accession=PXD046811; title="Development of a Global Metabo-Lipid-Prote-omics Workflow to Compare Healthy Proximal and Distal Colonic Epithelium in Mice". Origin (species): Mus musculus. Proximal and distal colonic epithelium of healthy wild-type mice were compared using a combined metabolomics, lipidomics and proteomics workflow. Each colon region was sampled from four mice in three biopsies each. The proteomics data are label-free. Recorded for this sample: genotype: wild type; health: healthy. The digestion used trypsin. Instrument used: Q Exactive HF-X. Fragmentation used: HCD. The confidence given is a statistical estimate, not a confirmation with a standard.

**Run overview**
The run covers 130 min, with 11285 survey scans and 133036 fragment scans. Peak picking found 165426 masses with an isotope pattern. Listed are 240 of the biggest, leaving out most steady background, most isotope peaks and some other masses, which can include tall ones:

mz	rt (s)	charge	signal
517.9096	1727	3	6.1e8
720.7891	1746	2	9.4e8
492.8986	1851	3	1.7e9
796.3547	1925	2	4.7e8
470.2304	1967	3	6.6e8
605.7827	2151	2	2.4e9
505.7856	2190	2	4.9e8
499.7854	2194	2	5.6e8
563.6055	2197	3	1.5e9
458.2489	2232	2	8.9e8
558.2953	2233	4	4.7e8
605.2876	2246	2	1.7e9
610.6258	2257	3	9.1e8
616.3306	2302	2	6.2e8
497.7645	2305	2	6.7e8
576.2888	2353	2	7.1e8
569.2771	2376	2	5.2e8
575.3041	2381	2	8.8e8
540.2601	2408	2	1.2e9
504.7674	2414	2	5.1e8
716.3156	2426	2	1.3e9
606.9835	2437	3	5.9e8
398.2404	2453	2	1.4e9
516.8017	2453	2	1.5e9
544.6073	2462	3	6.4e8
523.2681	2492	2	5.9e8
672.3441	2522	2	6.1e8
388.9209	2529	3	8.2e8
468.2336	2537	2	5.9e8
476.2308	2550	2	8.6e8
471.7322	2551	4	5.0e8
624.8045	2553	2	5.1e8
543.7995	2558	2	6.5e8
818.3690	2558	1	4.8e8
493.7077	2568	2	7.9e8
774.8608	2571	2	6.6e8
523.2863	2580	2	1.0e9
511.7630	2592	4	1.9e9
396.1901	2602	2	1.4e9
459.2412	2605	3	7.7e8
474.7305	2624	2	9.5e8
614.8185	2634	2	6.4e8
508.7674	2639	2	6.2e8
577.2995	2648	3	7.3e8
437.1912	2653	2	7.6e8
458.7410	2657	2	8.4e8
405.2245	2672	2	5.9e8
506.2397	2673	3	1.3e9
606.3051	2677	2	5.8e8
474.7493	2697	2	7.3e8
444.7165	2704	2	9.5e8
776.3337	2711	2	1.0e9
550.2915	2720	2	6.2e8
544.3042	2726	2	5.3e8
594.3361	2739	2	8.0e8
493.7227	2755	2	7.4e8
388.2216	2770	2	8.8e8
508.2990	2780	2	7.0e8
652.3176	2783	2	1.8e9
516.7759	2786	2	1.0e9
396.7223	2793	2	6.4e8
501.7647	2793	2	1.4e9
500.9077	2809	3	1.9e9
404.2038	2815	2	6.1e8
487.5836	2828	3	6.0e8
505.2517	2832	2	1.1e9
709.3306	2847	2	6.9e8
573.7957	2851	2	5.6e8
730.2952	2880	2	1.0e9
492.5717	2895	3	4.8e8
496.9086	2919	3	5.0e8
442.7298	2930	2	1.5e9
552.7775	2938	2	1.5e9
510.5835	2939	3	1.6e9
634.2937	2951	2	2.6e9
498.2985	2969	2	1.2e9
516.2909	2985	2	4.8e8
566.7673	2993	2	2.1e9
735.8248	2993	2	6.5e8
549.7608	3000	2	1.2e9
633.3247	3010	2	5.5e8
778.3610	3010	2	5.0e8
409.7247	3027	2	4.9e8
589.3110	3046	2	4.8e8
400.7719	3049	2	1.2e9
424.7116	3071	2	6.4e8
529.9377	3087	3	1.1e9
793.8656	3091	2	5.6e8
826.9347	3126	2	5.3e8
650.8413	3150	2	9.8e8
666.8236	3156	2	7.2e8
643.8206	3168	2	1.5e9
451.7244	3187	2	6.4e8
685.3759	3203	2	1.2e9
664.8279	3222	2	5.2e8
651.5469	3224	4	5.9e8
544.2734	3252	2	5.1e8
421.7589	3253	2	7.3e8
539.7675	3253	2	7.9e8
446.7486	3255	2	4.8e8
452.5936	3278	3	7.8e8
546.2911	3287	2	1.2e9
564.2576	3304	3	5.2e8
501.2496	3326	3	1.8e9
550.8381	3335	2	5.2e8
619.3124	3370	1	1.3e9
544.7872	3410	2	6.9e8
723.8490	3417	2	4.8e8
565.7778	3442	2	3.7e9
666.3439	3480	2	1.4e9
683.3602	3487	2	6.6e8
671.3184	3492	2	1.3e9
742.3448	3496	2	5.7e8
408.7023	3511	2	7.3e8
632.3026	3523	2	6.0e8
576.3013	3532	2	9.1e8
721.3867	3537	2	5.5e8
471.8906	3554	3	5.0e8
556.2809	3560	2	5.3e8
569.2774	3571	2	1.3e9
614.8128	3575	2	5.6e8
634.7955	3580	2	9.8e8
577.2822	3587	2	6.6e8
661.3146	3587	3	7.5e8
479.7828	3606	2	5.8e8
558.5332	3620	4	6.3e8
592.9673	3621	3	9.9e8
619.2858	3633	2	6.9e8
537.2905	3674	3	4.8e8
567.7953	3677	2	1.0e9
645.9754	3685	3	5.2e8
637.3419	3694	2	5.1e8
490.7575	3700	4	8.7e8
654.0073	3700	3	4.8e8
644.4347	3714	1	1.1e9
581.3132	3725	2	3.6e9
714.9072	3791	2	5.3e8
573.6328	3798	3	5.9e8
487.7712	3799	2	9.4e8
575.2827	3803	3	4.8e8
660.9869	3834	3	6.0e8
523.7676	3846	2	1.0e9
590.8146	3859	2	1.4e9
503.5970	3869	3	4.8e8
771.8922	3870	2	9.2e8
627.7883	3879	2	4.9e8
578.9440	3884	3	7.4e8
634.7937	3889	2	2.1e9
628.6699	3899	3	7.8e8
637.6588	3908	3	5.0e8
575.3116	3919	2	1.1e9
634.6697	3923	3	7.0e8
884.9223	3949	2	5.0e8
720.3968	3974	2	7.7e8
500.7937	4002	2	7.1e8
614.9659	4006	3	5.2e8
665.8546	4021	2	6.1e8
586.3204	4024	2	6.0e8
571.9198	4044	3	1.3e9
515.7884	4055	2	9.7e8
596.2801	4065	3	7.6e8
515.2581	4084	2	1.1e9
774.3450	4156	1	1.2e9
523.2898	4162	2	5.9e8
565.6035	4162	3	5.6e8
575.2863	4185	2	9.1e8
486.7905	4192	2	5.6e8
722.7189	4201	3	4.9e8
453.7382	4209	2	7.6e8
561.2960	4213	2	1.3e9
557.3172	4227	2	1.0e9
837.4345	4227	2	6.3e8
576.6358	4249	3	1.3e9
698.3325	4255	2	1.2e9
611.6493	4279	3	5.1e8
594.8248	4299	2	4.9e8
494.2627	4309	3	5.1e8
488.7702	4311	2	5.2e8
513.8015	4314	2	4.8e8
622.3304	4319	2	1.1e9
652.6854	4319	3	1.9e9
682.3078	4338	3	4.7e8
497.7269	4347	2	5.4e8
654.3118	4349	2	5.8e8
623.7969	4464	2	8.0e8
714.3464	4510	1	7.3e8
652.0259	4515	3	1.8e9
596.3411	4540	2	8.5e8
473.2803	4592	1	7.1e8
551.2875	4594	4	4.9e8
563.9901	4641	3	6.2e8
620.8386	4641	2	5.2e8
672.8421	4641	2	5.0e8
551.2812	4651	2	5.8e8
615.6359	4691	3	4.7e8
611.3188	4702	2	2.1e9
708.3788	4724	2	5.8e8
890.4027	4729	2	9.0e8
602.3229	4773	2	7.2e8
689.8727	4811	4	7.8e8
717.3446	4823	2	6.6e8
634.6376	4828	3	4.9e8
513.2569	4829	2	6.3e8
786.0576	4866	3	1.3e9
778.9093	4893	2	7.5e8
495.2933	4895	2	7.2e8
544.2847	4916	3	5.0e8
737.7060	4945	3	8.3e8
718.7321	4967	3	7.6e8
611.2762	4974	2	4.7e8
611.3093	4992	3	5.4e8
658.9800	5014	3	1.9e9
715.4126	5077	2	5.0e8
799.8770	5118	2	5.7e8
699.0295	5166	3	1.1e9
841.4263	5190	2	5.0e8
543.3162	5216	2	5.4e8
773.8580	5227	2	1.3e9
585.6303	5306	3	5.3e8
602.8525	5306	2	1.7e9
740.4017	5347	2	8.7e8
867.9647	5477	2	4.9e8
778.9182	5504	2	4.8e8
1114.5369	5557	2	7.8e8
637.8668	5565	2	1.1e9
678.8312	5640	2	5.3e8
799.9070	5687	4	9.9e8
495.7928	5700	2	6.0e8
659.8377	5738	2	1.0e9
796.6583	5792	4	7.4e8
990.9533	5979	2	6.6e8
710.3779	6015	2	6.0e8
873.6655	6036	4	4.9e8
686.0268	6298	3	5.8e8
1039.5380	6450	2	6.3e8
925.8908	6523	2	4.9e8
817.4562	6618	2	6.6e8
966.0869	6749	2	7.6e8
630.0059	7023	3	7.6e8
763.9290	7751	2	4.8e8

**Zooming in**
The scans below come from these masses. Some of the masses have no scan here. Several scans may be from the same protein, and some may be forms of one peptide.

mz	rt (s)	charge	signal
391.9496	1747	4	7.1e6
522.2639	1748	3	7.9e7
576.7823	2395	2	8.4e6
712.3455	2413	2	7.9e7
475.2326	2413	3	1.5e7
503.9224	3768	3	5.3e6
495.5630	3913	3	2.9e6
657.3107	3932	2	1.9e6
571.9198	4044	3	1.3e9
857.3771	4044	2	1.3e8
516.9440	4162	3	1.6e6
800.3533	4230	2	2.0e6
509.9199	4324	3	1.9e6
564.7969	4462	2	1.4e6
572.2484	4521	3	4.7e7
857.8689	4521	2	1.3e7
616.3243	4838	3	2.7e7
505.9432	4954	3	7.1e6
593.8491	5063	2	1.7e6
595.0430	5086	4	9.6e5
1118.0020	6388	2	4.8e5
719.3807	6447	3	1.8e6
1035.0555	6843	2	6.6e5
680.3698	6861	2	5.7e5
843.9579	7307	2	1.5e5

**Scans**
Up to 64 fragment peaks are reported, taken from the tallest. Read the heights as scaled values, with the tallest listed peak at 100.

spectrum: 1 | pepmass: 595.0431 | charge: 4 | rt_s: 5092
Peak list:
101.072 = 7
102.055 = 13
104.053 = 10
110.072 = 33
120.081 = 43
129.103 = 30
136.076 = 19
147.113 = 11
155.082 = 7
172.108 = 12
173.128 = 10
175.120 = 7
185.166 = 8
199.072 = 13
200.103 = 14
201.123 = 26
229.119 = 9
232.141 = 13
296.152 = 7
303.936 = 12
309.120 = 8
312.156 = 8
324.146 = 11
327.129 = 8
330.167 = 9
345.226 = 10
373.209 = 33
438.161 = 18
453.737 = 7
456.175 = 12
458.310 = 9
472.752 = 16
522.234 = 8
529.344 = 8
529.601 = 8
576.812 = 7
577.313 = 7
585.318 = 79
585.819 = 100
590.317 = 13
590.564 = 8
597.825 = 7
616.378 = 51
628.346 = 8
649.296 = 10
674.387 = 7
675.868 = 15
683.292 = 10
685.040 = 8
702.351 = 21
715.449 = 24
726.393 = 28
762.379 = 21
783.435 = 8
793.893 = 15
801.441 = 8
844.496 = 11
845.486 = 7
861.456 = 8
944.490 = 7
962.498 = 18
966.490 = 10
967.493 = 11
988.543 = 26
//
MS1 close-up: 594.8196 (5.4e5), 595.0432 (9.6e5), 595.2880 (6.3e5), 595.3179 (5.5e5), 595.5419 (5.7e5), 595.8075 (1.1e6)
Best match: GGKFHMVDGNVTGEFTDLVPEK
ID confidence: tentative
Source protein: Activator of 90 kDa heat shock protein ATPase homolog 1 (Ahsa1, Q8BK64), if the peptide is right
Fragment assignments: Imm-F at 120.081, y_3 at 373.209, Imm-H at 110.072, y_1-18 at 129.103, Imm-E at 102.055, y_1 at 147.113, Imm-M at 104.053, y_7 at 801.441, y_7-18 at 783.435, b_10^2 at 522.234
Further peaks fit a co-eluting peptide: DITVLDLGC[+57.0215]GK/2 at m/z 595.81, with b_2 at 229.119, b_3 at 330.167, y_6 at 649.296, y_7 at 762.379, y_8 at 861.456, y_9 at 962.498

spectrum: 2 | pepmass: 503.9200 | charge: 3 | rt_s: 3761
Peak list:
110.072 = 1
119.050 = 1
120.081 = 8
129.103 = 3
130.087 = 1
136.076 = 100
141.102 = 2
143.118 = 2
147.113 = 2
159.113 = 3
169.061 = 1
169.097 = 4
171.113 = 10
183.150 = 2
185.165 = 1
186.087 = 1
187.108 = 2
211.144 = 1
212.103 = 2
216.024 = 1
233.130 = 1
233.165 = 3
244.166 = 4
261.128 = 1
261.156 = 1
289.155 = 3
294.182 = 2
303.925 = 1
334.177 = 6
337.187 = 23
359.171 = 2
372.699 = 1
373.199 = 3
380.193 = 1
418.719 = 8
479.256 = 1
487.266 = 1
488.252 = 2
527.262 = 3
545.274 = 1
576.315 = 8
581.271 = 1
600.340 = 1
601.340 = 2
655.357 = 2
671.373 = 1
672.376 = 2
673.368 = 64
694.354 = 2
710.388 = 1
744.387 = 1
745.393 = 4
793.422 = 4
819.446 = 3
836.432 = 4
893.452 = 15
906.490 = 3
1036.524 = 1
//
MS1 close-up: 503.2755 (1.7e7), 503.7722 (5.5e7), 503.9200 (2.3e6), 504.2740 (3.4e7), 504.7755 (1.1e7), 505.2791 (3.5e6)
Best match: unknown
Part of the spectrum fits: IGYPAPNFK/2 at m/z 503.77, with y_1 at 147.113, b_2 at 171.113, y_2 at 294.182, b_3 at 334.177, y_5 at 576.315, y_6 at 673.368, y_7 at 836.432, y_8 at 893.452

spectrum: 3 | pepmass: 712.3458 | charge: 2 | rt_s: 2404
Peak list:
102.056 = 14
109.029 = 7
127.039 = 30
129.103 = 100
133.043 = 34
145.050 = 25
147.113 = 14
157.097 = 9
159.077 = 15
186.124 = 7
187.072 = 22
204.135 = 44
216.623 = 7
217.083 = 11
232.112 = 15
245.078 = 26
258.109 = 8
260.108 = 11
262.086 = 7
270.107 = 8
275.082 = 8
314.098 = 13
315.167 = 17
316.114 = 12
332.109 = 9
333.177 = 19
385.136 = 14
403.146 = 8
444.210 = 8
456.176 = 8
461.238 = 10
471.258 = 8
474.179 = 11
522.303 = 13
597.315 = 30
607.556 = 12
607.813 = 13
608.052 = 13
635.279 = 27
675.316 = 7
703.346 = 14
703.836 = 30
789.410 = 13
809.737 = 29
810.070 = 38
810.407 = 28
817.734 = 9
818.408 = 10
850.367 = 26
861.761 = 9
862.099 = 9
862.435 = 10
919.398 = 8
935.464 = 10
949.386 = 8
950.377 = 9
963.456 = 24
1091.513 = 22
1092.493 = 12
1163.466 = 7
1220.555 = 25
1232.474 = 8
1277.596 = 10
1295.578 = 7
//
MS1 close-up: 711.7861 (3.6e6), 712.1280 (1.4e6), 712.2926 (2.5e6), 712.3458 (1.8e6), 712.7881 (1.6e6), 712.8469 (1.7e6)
Best match: RDFTDSQLQEGK
ID confidence: firm
Source protein: Transgelin (Tagln, P37804)
Fragment assignments: y_1-18 at 129.103, y_2 at 204.135, precursor-17^2 at 703.836, b_5 at 635.279, b_7 at 850.367, b_10 at 1220.555, b_8 at 963.456, b_9 at 1091.513, y_3 at 333.177, y_3-18 at 315.167, Imm-E at 102.056, precursor-18^2 at 703.346, y_1 at 147.113, y_7 at 789.410, a_8 at 935.464, y_4 at 461.238, y_4-17 at 444.210, y_2-18 at 186.124

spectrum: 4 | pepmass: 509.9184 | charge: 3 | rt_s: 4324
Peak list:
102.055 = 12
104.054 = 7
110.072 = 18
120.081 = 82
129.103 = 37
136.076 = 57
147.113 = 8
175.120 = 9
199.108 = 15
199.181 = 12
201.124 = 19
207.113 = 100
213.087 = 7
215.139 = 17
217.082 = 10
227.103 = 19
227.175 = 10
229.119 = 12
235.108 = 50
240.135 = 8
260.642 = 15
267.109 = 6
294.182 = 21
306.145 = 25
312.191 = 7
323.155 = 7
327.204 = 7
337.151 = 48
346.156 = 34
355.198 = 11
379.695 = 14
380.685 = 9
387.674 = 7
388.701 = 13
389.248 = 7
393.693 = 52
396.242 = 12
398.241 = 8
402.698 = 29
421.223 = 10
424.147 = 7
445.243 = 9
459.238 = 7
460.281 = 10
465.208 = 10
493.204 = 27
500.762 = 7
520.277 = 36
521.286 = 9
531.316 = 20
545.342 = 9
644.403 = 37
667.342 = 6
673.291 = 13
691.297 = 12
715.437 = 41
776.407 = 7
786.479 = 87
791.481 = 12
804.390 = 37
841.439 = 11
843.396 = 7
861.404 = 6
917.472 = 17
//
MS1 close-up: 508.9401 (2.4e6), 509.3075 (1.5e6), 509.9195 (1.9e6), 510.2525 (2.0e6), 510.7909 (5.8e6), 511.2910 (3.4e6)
Best match: IKEEMETFPEKF
ID confidence: good
Source protein: Proteasome assembly chaperone 4 (Psmg4, P0C7N9)
Fragment assignments: Imm-F at 120.081, y_4 at 520.277, y_2 at 294.182, y_4^2 at 260.642, Imm-E at 102.055, b_6^2 at 380.685, b_7-18 at 843.396, Imm-M at 104.054, y_5 at 667.342, b_7 at 861.404
Further peaks fit a co-eluting peptide: AYAALAALEK/2 at m/z 510.79, with y_1 at 147.113, b_2 at 235.108, b_3 at 306.145, y_4 at 460.281, y_5 at 531.316, y_6 at 644.403, y_7 at 715.437

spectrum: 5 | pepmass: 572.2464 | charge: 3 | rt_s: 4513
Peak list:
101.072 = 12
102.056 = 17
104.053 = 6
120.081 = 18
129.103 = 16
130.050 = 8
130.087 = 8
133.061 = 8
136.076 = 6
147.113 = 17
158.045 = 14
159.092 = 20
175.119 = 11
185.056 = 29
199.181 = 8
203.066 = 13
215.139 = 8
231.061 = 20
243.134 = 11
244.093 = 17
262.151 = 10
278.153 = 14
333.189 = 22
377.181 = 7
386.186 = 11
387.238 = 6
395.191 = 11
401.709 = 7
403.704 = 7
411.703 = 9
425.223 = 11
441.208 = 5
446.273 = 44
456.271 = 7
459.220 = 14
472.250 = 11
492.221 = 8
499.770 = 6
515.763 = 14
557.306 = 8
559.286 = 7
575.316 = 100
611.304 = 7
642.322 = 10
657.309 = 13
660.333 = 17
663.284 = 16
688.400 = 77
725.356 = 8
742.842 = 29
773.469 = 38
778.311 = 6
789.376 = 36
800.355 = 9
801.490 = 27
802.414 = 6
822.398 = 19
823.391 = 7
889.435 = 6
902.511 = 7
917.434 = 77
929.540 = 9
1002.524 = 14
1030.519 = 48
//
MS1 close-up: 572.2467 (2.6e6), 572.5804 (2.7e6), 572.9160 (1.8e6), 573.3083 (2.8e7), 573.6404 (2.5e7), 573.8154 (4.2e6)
Best match: N[+0.9840]DGNYRGDPNWFMK
ID confidence: firm
Source protein: Transgelin (Tagln, P37804)
Fragment assignments: y_12^2 at 742.842, b_2 at 231.061, Imm-W at 159.092, y_6 at 822.398, Imm-F at 120.081, y_1 at 147.113, y_1-18 at 129.103, y_2 at 278.153, a_2 at 203.066, y_10^2 at 657.309, y_3 at 425.223, y_13^2 at 800.355, y_6^2 at 411.703, y_1-17 at 130.087, internal YRGD at 492.221, y_4 at 611.304, Imm-Y at 136.076, Imm-M at 104.053, b_7 at 778.311

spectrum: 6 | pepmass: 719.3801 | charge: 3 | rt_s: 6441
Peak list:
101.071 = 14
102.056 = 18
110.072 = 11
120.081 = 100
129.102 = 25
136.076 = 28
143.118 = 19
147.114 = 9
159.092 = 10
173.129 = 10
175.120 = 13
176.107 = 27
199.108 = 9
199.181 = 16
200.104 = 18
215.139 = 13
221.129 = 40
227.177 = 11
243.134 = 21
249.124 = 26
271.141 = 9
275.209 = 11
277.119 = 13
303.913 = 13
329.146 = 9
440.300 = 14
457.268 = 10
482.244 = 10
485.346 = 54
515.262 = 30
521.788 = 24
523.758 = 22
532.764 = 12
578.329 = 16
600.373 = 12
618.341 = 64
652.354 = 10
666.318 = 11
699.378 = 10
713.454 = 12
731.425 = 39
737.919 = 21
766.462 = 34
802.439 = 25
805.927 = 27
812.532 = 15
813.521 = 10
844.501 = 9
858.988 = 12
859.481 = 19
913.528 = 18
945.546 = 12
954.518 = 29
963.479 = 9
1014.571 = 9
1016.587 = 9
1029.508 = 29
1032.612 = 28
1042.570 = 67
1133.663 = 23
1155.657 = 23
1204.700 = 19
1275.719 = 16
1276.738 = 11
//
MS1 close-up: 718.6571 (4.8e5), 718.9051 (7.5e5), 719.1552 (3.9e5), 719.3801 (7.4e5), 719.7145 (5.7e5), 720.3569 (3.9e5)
Best match: FTPTVPHC[+57.0215]SLATLIGLC[+57.0215]LR
ID confidence: good
Source protein: Cytosolic iron-sulfur assembly component 2A (Ciao2a, Q9DCL2)
Fragment assignments: Imm-F at 120.081, y_5 at 618.341, a_2 at 221.129, y_6 at 731.425, y_17^2 at 954.518, y_14^2 at 805.927, b_2 at 249.124, y_1 at 175.120, y_8 at 945.546, Imm-H at 110.072, y_7 at 844.501, y_9 at 1016.587

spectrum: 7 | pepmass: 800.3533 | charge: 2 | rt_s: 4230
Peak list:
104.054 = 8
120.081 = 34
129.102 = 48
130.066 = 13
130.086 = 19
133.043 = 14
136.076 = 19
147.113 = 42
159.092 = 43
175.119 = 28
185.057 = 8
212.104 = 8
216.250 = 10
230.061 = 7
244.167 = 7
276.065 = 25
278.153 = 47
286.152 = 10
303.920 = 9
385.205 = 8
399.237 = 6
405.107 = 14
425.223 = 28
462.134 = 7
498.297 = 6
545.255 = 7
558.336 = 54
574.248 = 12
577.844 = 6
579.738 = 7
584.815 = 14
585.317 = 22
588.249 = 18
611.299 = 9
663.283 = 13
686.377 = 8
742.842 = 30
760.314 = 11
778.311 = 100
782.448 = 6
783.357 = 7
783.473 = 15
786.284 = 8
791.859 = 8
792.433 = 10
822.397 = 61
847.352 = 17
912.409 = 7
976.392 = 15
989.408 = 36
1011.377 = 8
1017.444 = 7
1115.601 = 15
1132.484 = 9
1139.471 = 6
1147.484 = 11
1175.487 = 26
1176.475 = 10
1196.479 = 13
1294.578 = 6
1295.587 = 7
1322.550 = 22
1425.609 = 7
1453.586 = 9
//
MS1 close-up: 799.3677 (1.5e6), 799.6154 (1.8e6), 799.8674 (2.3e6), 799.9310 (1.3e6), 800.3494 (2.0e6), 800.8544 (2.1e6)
Compared with scan 5, this peptide measures about 115.03 Da lighter. The peaks in common include scan 5's y_1, y_2, y_3, y_4, y_6 and y_12^2. Shifted by that mass: scan 5's b_7 to 663.283 (b_6 here).
Best match: DGNYRGDPNWFMK
ID confidence: firm
Source protein: Transgelin (Tagln, P37804)
Fragment assignments: b_7 at 778.311, y_6 at 822.397, y_1-18 at 129.102, y_2 at 278.153, Imm-W at 159.092, y_1 at 147.113, b_9 at 989.408, Imm-F at 120.081, y_12^2 at 742.842, y_3 at 425.223, b_10 at 1175.487, b_11 at 1322.550, Imm-Y at 136.076, y_1-17 at 130.086, b_10^2 at 588.249, b_6 at 663.283, a_10 at 1147.484, b_12 at 1453.586, y_4 at 611.299, internal PN at 212.104, Imm-M at 104.054, y_10-18 at 1295.587, b_10-17^2 at 579.738, a_12 at 1425.609

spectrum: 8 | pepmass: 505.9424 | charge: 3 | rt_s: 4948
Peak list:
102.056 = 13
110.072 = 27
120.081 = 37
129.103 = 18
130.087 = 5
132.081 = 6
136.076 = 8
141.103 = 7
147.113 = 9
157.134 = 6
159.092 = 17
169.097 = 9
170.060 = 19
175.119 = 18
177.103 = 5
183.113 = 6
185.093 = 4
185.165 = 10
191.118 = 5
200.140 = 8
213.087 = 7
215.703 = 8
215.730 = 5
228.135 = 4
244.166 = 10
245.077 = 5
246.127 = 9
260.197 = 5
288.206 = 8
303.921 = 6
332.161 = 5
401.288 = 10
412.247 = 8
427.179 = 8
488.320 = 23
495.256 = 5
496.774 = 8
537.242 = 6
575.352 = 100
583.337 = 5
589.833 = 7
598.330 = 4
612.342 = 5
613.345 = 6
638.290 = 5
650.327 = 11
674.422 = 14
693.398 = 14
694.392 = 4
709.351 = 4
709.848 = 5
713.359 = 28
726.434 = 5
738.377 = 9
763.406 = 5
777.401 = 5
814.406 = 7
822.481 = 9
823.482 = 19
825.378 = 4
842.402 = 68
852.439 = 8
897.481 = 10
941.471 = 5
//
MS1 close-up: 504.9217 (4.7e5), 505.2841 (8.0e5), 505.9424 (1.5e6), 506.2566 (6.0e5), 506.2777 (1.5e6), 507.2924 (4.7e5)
Best match: NLRDVDEVSSLLR
ID confidence: firm
Source protein: T-complex protein 1 subunit theta (Cct8, P42932)
Fragment assignments: y_5 at 575.352, b_7 at 842.402, b_6 at 713.359, y_4 at 488.320, y_1 at 175.119, y_6 at 674.422, Imm-E at 102.056, y_3 at 401.288, y_2 at 288.206, a_2 at 200.140, a_7 at 814.406, b_8 at 941.471, b_5 at 598.330, b_2 at 228.135, b_7-17 at 825.378

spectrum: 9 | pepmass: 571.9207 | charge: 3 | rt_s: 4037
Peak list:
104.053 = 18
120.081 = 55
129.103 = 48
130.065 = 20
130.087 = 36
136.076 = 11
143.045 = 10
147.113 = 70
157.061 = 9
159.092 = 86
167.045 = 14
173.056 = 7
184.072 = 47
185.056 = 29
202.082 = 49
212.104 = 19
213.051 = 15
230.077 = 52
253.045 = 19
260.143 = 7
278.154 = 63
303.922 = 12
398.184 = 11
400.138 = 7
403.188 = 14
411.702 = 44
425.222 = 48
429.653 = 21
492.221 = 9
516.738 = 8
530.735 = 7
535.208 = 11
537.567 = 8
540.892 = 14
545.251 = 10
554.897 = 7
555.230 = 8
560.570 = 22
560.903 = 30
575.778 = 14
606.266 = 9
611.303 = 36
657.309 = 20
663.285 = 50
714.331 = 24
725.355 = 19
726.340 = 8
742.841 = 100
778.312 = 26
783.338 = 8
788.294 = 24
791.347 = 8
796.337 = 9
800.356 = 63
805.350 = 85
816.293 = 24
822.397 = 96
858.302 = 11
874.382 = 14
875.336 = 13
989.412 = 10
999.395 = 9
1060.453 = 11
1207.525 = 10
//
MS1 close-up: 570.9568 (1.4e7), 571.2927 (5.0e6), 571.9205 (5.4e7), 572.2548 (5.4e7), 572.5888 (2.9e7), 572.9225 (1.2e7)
Against scan 5, the neutral mass is about 0.98 Da lighter. Recurring here: that scan's y_2, y_3, y_4, y_6, y_6^2, y_10^2, y_12^2 and y_13^2. Moved by the same mass: scan 5's b_2 to 230.077.
Best match: NDGNYRGDPNWFMK
ID confidence: firm
Source protein: Transgelin (Tagln, P37804)
Fragment assignments: y_12^2 at 742.841, y_6 at 822.397, Imm-W at 159.092, y_1 at 147.113, y_13^2 at 800.356, y_2 at 278.154, Imm-F at 120.081, b_2 at 230.077, a_2 at 202.082, y_1-18 at 129.103, y_3 at 425.222, y_6^2 at 411.702, y_1-17 at 130.087, y_4 at 611.303, y_11^2 at 714.331, y_10^2 at 657.309, internal PN at 212.104, Imm-M at 104.053, b_2-17 at 213.051, y_9^2 at 575.778, y_6-17^2 at 403.188, b_8-17 at 875.336, Imm-Y at 136.076, internal PNW at 398.184, b_9 at 989.412, internal PNWF at 545.251, internal YRGD at 492.221, y_13-18^2 at 791.347, y_2-18 at 260.143, internal DG at 173.056

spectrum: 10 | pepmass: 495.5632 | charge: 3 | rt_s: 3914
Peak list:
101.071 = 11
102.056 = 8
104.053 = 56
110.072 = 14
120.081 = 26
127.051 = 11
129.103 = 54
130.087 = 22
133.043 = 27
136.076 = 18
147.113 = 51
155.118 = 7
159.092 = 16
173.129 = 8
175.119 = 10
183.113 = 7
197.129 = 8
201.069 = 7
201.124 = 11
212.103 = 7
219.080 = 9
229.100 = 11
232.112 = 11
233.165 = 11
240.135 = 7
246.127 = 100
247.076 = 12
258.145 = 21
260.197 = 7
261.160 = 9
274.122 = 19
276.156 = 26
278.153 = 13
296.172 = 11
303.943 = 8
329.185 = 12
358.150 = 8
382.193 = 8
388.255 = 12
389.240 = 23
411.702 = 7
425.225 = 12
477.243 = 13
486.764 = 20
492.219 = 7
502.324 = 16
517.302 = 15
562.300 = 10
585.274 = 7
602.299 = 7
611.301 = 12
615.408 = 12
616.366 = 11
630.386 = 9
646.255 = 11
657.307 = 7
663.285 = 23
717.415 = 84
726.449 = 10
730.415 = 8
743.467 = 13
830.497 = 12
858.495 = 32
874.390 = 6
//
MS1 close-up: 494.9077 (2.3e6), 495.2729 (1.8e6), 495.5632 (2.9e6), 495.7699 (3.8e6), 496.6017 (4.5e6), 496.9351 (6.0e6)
Relative to scan 7, this peptide measures about 115.02 Da lighter. Shared peaks include that scan's y_1, y_2, y_3 and y_4. Moved by the same mass: scan 7's b_7 to 663.285 (b_6 here).
Best match: GNYRGDPNWFMK
ID confidence: firm
Source protein: Transgelin (Tagln, P37804)
Fragment assignments: Imm-M at 104.053, y_1-18 at 129.103, y_1 at 147.113, Imm-F at 120.081, b_6 at 663.285, y_1-17 at 130.087, Imm-Y at 136.076, Imm-W at 159.092, y_2 at 278.153, y_4 at 611.301, y_3 at 425.225, b_6-17 at 646.255, y_6^2 at 411.702, internal YRGD at 492.219, y_10^2 at 657.307

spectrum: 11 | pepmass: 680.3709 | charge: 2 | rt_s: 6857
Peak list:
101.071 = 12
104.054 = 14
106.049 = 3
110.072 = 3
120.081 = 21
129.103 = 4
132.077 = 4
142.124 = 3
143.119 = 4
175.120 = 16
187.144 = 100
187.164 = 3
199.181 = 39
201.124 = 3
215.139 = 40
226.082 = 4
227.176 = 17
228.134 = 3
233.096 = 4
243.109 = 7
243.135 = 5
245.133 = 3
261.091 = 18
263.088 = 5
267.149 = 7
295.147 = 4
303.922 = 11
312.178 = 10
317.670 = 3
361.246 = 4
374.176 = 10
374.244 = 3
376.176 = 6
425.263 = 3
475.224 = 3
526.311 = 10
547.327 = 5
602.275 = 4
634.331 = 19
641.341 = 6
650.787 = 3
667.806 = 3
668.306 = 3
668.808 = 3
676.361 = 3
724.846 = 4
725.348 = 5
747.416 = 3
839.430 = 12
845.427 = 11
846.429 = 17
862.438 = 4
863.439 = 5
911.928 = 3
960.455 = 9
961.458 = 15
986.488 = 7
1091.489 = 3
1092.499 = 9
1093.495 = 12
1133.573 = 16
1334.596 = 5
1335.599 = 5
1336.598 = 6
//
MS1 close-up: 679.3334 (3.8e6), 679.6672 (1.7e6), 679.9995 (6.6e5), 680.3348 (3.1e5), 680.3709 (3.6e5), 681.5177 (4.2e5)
Best match: LIFFYEWTIK
ID confidence: firm
Source protein: Activator of 90 kDa heat shock protein ATPase homolog 1 (Ahsa1, Q8BK64)
Fragment assignments: a_2 at 199.181, Imm-F at 120.081, b_2 at 227.176, y_8 at 1133.573, y_6 at 839.430, y_7 at 986.488, y_4 at 547.327, y_1-18 at 129.103, y_3 at 361.246, b_3 at 374.244, y_5 at 676.361

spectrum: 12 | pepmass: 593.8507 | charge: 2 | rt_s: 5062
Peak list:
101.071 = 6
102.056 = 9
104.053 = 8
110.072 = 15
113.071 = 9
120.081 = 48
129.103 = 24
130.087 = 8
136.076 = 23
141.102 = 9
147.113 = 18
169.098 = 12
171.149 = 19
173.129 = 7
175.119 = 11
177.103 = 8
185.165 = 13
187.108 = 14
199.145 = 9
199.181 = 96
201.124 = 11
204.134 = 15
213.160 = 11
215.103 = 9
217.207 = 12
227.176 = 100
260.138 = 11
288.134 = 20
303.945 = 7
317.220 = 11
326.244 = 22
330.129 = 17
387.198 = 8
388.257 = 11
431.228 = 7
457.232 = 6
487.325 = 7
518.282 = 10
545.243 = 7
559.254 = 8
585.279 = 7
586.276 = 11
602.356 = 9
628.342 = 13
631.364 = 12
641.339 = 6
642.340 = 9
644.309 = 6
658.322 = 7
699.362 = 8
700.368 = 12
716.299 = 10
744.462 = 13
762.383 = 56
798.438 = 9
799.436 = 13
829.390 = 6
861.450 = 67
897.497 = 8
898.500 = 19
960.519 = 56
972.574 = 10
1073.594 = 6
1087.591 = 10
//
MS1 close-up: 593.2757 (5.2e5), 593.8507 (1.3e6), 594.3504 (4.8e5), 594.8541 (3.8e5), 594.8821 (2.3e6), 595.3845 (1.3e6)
Best match: LLVVC[+57.0215]DVALGK
ID confidence: firm
Source protein: Protein mono-ADP-ribosyltransferase PARP4 (Parp4, E9PYK3)
Fragment assignments: b_2 at 227.176, a_2 at 199.181, y_8 at 861.450, y_9 at 960.519, y_7 at 762.383, y_1-18 at 129.103, b_3 at 326.244, internal VV-28 at 171.149, y_1 at 147.113, y_2 at 204.134, y_2-17 at 187.108, internal LV-28 at 185.165, b_7 at 799.436, b_6 at 700.368, internal LV at 213.160, y_4 at 388.257, y_3 at 317.220, internal VV at 199.145, y_6 at 602.356, internal DV at 215.103, y_1-17 at 130.087, y_8^2 at 431.228, y_5 at 487.325, y_10 at 1073.594

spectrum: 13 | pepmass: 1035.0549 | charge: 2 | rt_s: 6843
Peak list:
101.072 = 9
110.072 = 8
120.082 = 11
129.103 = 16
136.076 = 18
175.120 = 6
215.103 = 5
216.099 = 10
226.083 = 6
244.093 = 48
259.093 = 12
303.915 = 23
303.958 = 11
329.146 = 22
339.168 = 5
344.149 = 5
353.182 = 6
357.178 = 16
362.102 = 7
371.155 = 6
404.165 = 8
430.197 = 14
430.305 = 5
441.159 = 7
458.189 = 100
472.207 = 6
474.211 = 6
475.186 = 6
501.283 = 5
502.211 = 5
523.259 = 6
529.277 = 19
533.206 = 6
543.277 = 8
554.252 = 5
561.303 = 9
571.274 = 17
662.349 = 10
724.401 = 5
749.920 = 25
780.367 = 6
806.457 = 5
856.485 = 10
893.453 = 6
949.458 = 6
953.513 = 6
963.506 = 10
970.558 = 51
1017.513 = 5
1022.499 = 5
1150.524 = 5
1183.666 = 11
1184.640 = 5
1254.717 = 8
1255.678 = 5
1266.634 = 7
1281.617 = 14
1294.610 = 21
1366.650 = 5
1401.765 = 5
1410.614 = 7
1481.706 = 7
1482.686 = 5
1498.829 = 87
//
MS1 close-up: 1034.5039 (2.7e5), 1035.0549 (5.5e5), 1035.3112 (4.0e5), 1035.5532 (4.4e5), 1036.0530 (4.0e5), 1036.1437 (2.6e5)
Best match: DVNEIPFANVPNISELVAK
ID confidence: firm
Source protein: Protein mono-ADP-ribosyltransferase PARP4 (Parp4, E9PYK3)
Fragment assignments: b_4 at 458.189, y_14 at 1498.829, y_9 at 970.558, internal NE at 244.093, y_14^2 at 749.920, b_3 at 329.146, internal PFANV at 529.277, b_5 at 571.274, y_1-18 at 129.103, internal NEI at 357.178, a_4 at 430.197, y_11 at 1183.666, Imm-F at 120.082, y_8-17 at 856.485, internal NE-28 at 216.099, y_12 at 1254.717, a_5 at 543.277, b_4-17 at 441.159, internal NE-18 at 226.083, b_5-17 at 554.252, y_4 at 430.305, y_13 at 1401.765, y_15^2 at 806.457, b_2 at 215.103, internal NEI-18 at 339.168

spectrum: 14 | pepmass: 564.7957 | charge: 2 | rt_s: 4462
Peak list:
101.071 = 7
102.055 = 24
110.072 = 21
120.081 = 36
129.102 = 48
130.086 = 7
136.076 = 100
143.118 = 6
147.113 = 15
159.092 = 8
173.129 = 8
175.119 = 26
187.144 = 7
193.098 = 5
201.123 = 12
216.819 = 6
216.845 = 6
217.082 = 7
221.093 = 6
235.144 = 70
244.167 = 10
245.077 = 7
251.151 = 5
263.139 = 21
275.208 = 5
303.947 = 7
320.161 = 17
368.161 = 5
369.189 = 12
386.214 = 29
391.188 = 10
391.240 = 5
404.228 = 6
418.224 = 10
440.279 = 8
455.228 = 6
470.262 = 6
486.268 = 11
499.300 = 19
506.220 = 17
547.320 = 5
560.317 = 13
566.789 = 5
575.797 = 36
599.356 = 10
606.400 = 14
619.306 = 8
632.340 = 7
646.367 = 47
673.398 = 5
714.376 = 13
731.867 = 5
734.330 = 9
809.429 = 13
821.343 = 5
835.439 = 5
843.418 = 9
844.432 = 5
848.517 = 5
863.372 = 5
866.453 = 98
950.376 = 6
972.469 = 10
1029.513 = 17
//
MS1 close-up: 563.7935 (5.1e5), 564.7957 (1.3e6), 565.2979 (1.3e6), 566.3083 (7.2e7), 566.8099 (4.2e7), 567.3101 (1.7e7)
Best match: VYGYFLPNR
ID confidence: firm
Source protein: Phosphatidylinositol-glycan-specific phospholipase D (Gpld1, O70362)
Fragment assignments: Imm-Y at 136.076, y_7 at 866.453, a_2 at 235.144, y_5 at 646.367, Imm-F at 120.081, y_3 at 386.214, y_1 at 175.119, b_2 at 263.139, y_4 at 499.300, b_3 at 320.161, y_8 at 1029.513, y_6 at 809.429, y_3-17 at 369.189, internal YG at 221.093, internal YG-28 at 193.098, internal GYF at 368.161

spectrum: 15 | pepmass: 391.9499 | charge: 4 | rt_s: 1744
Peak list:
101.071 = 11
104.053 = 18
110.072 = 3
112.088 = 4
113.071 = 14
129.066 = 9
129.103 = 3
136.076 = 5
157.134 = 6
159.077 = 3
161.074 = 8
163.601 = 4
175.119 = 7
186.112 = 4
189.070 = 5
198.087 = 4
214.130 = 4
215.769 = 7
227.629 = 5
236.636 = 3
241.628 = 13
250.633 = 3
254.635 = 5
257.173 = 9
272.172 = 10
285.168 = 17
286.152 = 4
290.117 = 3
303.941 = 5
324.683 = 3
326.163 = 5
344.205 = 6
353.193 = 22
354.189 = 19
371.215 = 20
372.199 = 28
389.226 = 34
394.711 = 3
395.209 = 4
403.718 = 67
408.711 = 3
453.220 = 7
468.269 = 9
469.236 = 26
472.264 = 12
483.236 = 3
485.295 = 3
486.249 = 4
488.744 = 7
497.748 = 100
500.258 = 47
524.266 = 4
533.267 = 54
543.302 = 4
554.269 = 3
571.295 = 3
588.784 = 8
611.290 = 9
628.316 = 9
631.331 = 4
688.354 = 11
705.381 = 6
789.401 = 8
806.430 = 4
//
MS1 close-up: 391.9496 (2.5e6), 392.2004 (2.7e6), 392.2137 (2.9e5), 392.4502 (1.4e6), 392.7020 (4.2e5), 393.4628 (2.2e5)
Best match: RGASQAGMTGYGRPR
ID confidence: firm
Source protein: Transgelin (Tagln, P37804)
Fragment assignments: y_9^2 at 497.748, y_7^2 at 403.718, y_10^2 at 533.267, b_5 at 500.258, b_4 at 372.199, y_8^2 at 469.236, y_6^2 at 353.193, b_4-18 at 354.189, Imm-M at 104.053, b_3 at 285.168, b_5-18^2 at 241.628, a_5 at 472.264, y_6-17 at 688.354, Imm-Q at 101.071, y_2 at 272.172, b_7-17 at 611.290, a_3 at 257.173, y_4-17 at 468.269, b_7 at 628.316, internal GA at 129.066, internal GM-28 at 161.074, y_11-17^2 at 588.784, y_7-17 at 789.401, y_1 at 175.119, y_9-18^2 at 488.744, a_4 at 344.205, y_6 at 705.381, Imm-Y at 136.076, internal GM at 189.070, y_10-18^2 at 524.266, b_2 at 214.130, y_5-17 at 631.331, a_6 at 543.302, y_7 at 806.430, Imm-R-17 at 112.088, b_6^2 at 286.152, internal AS at 159.077, b_5^2 at 250.633, b_5-17 at 483.236, y_5^2 at 324.683, y_4 at 485.295, y_7-18^2 at 394.711, b_6 at 571.295, b_6-17 at 554.269, internal GMT at 290.117

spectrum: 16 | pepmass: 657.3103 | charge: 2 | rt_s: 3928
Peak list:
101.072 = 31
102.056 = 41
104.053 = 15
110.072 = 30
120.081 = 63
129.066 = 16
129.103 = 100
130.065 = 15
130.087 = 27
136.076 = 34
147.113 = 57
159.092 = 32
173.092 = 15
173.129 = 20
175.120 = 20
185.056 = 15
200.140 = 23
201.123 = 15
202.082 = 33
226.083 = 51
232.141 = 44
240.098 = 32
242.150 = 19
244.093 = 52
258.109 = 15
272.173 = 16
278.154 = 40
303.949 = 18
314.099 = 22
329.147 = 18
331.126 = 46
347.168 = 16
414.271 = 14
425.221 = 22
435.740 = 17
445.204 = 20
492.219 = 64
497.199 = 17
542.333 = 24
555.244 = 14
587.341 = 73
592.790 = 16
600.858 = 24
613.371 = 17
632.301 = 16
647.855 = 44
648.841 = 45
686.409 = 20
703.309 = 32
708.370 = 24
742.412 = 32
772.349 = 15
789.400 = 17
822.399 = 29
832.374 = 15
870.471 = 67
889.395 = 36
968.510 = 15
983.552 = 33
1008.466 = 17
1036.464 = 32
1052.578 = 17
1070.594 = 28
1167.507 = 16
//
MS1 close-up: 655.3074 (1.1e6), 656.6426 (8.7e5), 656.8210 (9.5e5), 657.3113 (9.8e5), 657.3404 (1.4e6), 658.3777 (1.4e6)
Against scan 10, the neutral mass is about 171.06 Da lighter. The peaks in common include scan 10's y_1, y_2 and y_3. Moved by the same mass: scan 10's b_6 to 492.219 (b_4 here).
Best match: YRGDPNWFMK
ID confidence: firm
Source protein: Transgelin (Tagln, P37804)
Fragment assignments: y_1-18 at 129.103, b_4 at 492.219, Imm-F at 120.081, y_1 at 147.113, y_2 at 278.154, b_7 at 889.395, Imm-Y at 136.076, b_8 at 1036.464, Imm-W at 159.092, b_6 at 703.309, y_6 at 822.399, y_1-17 at 130.087, y_3 at 425.221, b_7^2 at 445.204, a_8 at 1008.466, b_9 at 1167.507, Imm-M at 104.053

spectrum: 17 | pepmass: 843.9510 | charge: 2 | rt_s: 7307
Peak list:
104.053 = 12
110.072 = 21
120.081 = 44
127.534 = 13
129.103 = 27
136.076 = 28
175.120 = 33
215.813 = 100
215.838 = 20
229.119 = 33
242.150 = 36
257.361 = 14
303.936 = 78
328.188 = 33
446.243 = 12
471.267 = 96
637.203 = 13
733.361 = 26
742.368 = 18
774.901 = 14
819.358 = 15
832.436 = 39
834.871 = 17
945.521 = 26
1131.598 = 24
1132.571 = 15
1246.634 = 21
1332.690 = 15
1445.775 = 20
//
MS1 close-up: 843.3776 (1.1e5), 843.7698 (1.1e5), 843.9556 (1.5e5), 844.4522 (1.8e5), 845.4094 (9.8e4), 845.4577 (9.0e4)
Best match: IDVIDWLVFDPAQR
ID confidence: firm
Source protein: Nuclear pore complex protein Nup107 (Nup107, Q8BH74)
Fragment assignments: y_4 at 471.267, Imm-F at 120.081, y_7 at 832.436, y_1 at 175.120, b_2 at 229.119, b_3 at 328.188, y_6 at 733.361, y_8 at 945.521, y_9 at 1131.598, y_10 at 1246.634

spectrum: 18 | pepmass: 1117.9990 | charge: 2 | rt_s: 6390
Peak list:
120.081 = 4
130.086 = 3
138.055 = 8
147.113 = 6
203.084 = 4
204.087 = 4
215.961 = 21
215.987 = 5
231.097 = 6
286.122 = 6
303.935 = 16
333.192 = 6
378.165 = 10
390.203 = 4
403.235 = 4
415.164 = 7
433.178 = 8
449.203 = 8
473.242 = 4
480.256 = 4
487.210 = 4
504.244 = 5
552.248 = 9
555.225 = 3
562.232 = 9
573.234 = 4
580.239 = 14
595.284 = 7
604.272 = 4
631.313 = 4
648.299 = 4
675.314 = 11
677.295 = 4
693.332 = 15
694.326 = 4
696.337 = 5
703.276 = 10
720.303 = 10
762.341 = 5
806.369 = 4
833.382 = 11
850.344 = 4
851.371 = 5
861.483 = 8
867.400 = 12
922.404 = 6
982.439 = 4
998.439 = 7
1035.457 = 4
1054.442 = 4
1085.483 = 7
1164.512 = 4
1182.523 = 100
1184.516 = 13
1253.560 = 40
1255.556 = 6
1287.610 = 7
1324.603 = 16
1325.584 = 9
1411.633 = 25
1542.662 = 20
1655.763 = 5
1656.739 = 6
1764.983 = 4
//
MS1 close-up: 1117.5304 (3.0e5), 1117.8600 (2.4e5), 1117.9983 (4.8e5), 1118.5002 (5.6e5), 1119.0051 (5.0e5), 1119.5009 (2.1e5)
Best match: MATEFIMSAAPSMGNTDFWK
ID confidence: firm
Source protein: Protein mono-ADP-ribosyltransferase PARP4 (Parp4, E9PYK3)
Fragment assignments: y_10 at 1182.523, y_11 at 1253.560, y_13 at 1411.633, y_14 at 1542.662, y_12 at 1324.603, b_6 at 693.332, b_5 at 580.239, y_7 at 867.400, b_6-18 at 675.314, internal TEF at 378.165, a_5 at 552.248, b_5-18 at 562.232, b_4 at 433.178, internal ATEF at 449.203, y_4 at 595.284, b_4-18 at 415.164, y_9 at 1085.483, y_8 at 998.439, b_3-18 at 286.122, y_1 at 147.113, internal TE at 231.097, y_2 at 333.192, y_5 at 696.337, y_15 at 1655.763, Imm-F at 120.081, b_9 at 982.439, y_10-18 at 1164.512, b_10-18 at 1035.457, internal EFI at 390.203, b_7-18 at 806.369, b_2 at 203.084, y_3 at 480.256, y_1-17 at 130.086

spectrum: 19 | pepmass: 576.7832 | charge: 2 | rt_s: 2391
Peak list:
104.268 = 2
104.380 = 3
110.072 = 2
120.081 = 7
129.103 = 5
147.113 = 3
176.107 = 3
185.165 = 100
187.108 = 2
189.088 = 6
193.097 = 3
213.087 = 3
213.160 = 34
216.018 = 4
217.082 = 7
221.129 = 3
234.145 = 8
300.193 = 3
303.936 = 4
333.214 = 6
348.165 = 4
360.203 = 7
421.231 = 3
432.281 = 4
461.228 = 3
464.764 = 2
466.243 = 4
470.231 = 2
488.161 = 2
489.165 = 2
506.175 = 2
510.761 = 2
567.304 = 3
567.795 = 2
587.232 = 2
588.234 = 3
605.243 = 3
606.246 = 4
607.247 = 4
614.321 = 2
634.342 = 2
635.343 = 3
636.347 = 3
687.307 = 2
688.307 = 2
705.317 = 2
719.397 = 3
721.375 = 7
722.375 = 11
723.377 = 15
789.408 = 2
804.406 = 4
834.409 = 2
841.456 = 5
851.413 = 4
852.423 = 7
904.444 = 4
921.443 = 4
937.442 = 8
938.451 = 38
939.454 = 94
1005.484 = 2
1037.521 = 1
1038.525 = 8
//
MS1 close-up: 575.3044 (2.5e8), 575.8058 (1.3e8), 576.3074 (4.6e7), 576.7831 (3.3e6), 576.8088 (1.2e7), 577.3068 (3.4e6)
Compared with scan 3, the neutral mass is about 271.13 Da lighter. Shared peaks include that scan's y_1, y_4 and y_7.
Best match: FTDSQLQEGK
ID confidence: fair
Source protein: Transgelin (Tagln, P37804), if the peptide is right
Fragment assignments: Imm-F at 120.081, y_1-18 at 129.103, y_8 at 904.444, a_2 at 221.129, y_4 at 461.228, y_1 at 147.113, y_2-17 at 187.108, y_9 at 1005.484, y_7 at 789.408

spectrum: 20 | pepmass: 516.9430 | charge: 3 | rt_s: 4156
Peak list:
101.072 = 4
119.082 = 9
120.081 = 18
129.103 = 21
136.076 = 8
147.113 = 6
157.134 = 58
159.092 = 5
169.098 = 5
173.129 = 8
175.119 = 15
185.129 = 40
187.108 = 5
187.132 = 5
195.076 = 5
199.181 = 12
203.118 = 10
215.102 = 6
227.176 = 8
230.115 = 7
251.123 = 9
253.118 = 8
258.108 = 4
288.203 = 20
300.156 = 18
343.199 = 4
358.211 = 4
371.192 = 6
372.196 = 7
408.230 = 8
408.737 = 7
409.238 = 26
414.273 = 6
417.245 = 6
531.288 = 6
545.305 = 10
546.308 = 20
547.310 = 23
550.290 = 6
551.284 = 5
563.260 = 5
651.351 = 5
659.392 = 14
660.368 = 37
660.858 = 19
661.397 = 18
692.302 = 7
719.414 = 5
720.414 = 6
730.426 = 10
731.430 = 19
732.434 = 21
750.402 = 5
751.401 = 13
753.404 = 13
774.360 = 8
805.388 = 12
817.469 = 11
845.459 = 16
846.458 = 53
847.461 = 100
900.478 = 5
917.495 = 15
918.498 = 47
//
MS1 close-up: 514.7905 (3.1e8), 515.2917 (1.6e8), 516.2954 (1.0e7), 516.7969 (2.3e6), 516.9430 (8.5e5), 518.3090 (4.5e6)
Best match: unidentified

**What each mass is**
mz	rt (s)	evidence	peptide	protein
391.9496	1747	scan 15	RGASQAGMTGYGRPR	Tagln
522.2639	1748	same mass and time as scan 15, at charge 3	RGASQAGMTGYGRPR	Tagln
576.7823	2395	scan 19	FTDSQLQEGK (uncertain)	Tagln, if the peptide is right
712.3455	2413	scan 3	RDFTDSQLQEGK	Tagln
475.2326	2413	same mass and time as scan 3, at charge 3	RDFTDSQLQEGK	Tagln
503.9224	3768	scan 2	not assigned	-
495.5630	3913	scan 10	GNYRGDPNWFMK	Tagln
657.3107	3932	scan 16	YRGDPNWFMK	Tagln
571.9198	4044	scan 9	NDGNYRGDPNWFMK	Tagln
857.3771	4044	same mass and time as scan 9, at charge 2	NDGNYRGDPNWFMK	Tagln
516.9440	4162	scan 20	not assigned	-
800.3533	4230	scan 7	DGNYRGDPNWFMK	Tagln
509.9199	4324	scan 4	IKEEMETFPEKF	Psmg4
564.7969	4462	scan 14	VYGYFLPNR	Gpld1
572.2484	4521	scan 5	N[+0.9840]DGNYRGDPNWFMK	Tagln
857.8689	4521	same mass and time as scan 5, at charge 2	N[+0.9840]DGNYRGDPNWFMK	Tagln
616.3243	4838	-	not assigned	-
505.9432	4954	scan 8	NLRDVDEVSSLLR	Cct8
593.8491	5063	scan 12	LLVVC[+57.0215]DVALGK	Parp4
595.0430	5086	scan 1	GGKFHMVDGNVTGEFTDLVPEK (uncertain)	Ahsa1, if the peptide is right
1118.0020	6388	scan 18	MATEFIMSAAPSMGNTDFWK	Parp4
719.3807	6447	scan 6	FTPTVPHC[+57.0215]SLATLIGLC[+57.0215]LR	Ciao2a
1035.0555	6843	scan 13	DVNEIPFANVPNISELVAK	Parp4
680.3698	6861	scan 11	LIFFYEWTIK	Ahsa1
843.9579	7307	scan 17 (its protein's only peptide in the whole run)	IDVIDWLVFDPAQR	Nup107 (rests on one peptide)

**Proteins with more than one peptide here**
- Scans 3, 5, 7, 9, 10, 15 and 16: 6 peptides of Transgelin (Tagln, P37804). These scans cover residues 141-154, 161-172 and 183-197 of its 201 residues. Scan 19 may belong here too.
- Scans 12, 13 and 18: 3 peptides of Protein mono-ADP-ribosyltransferase PARP4 (Parp4, E9PYK3). These scans cover residues 492-502, 929-948 and 1175-1193 of its 1969 residues.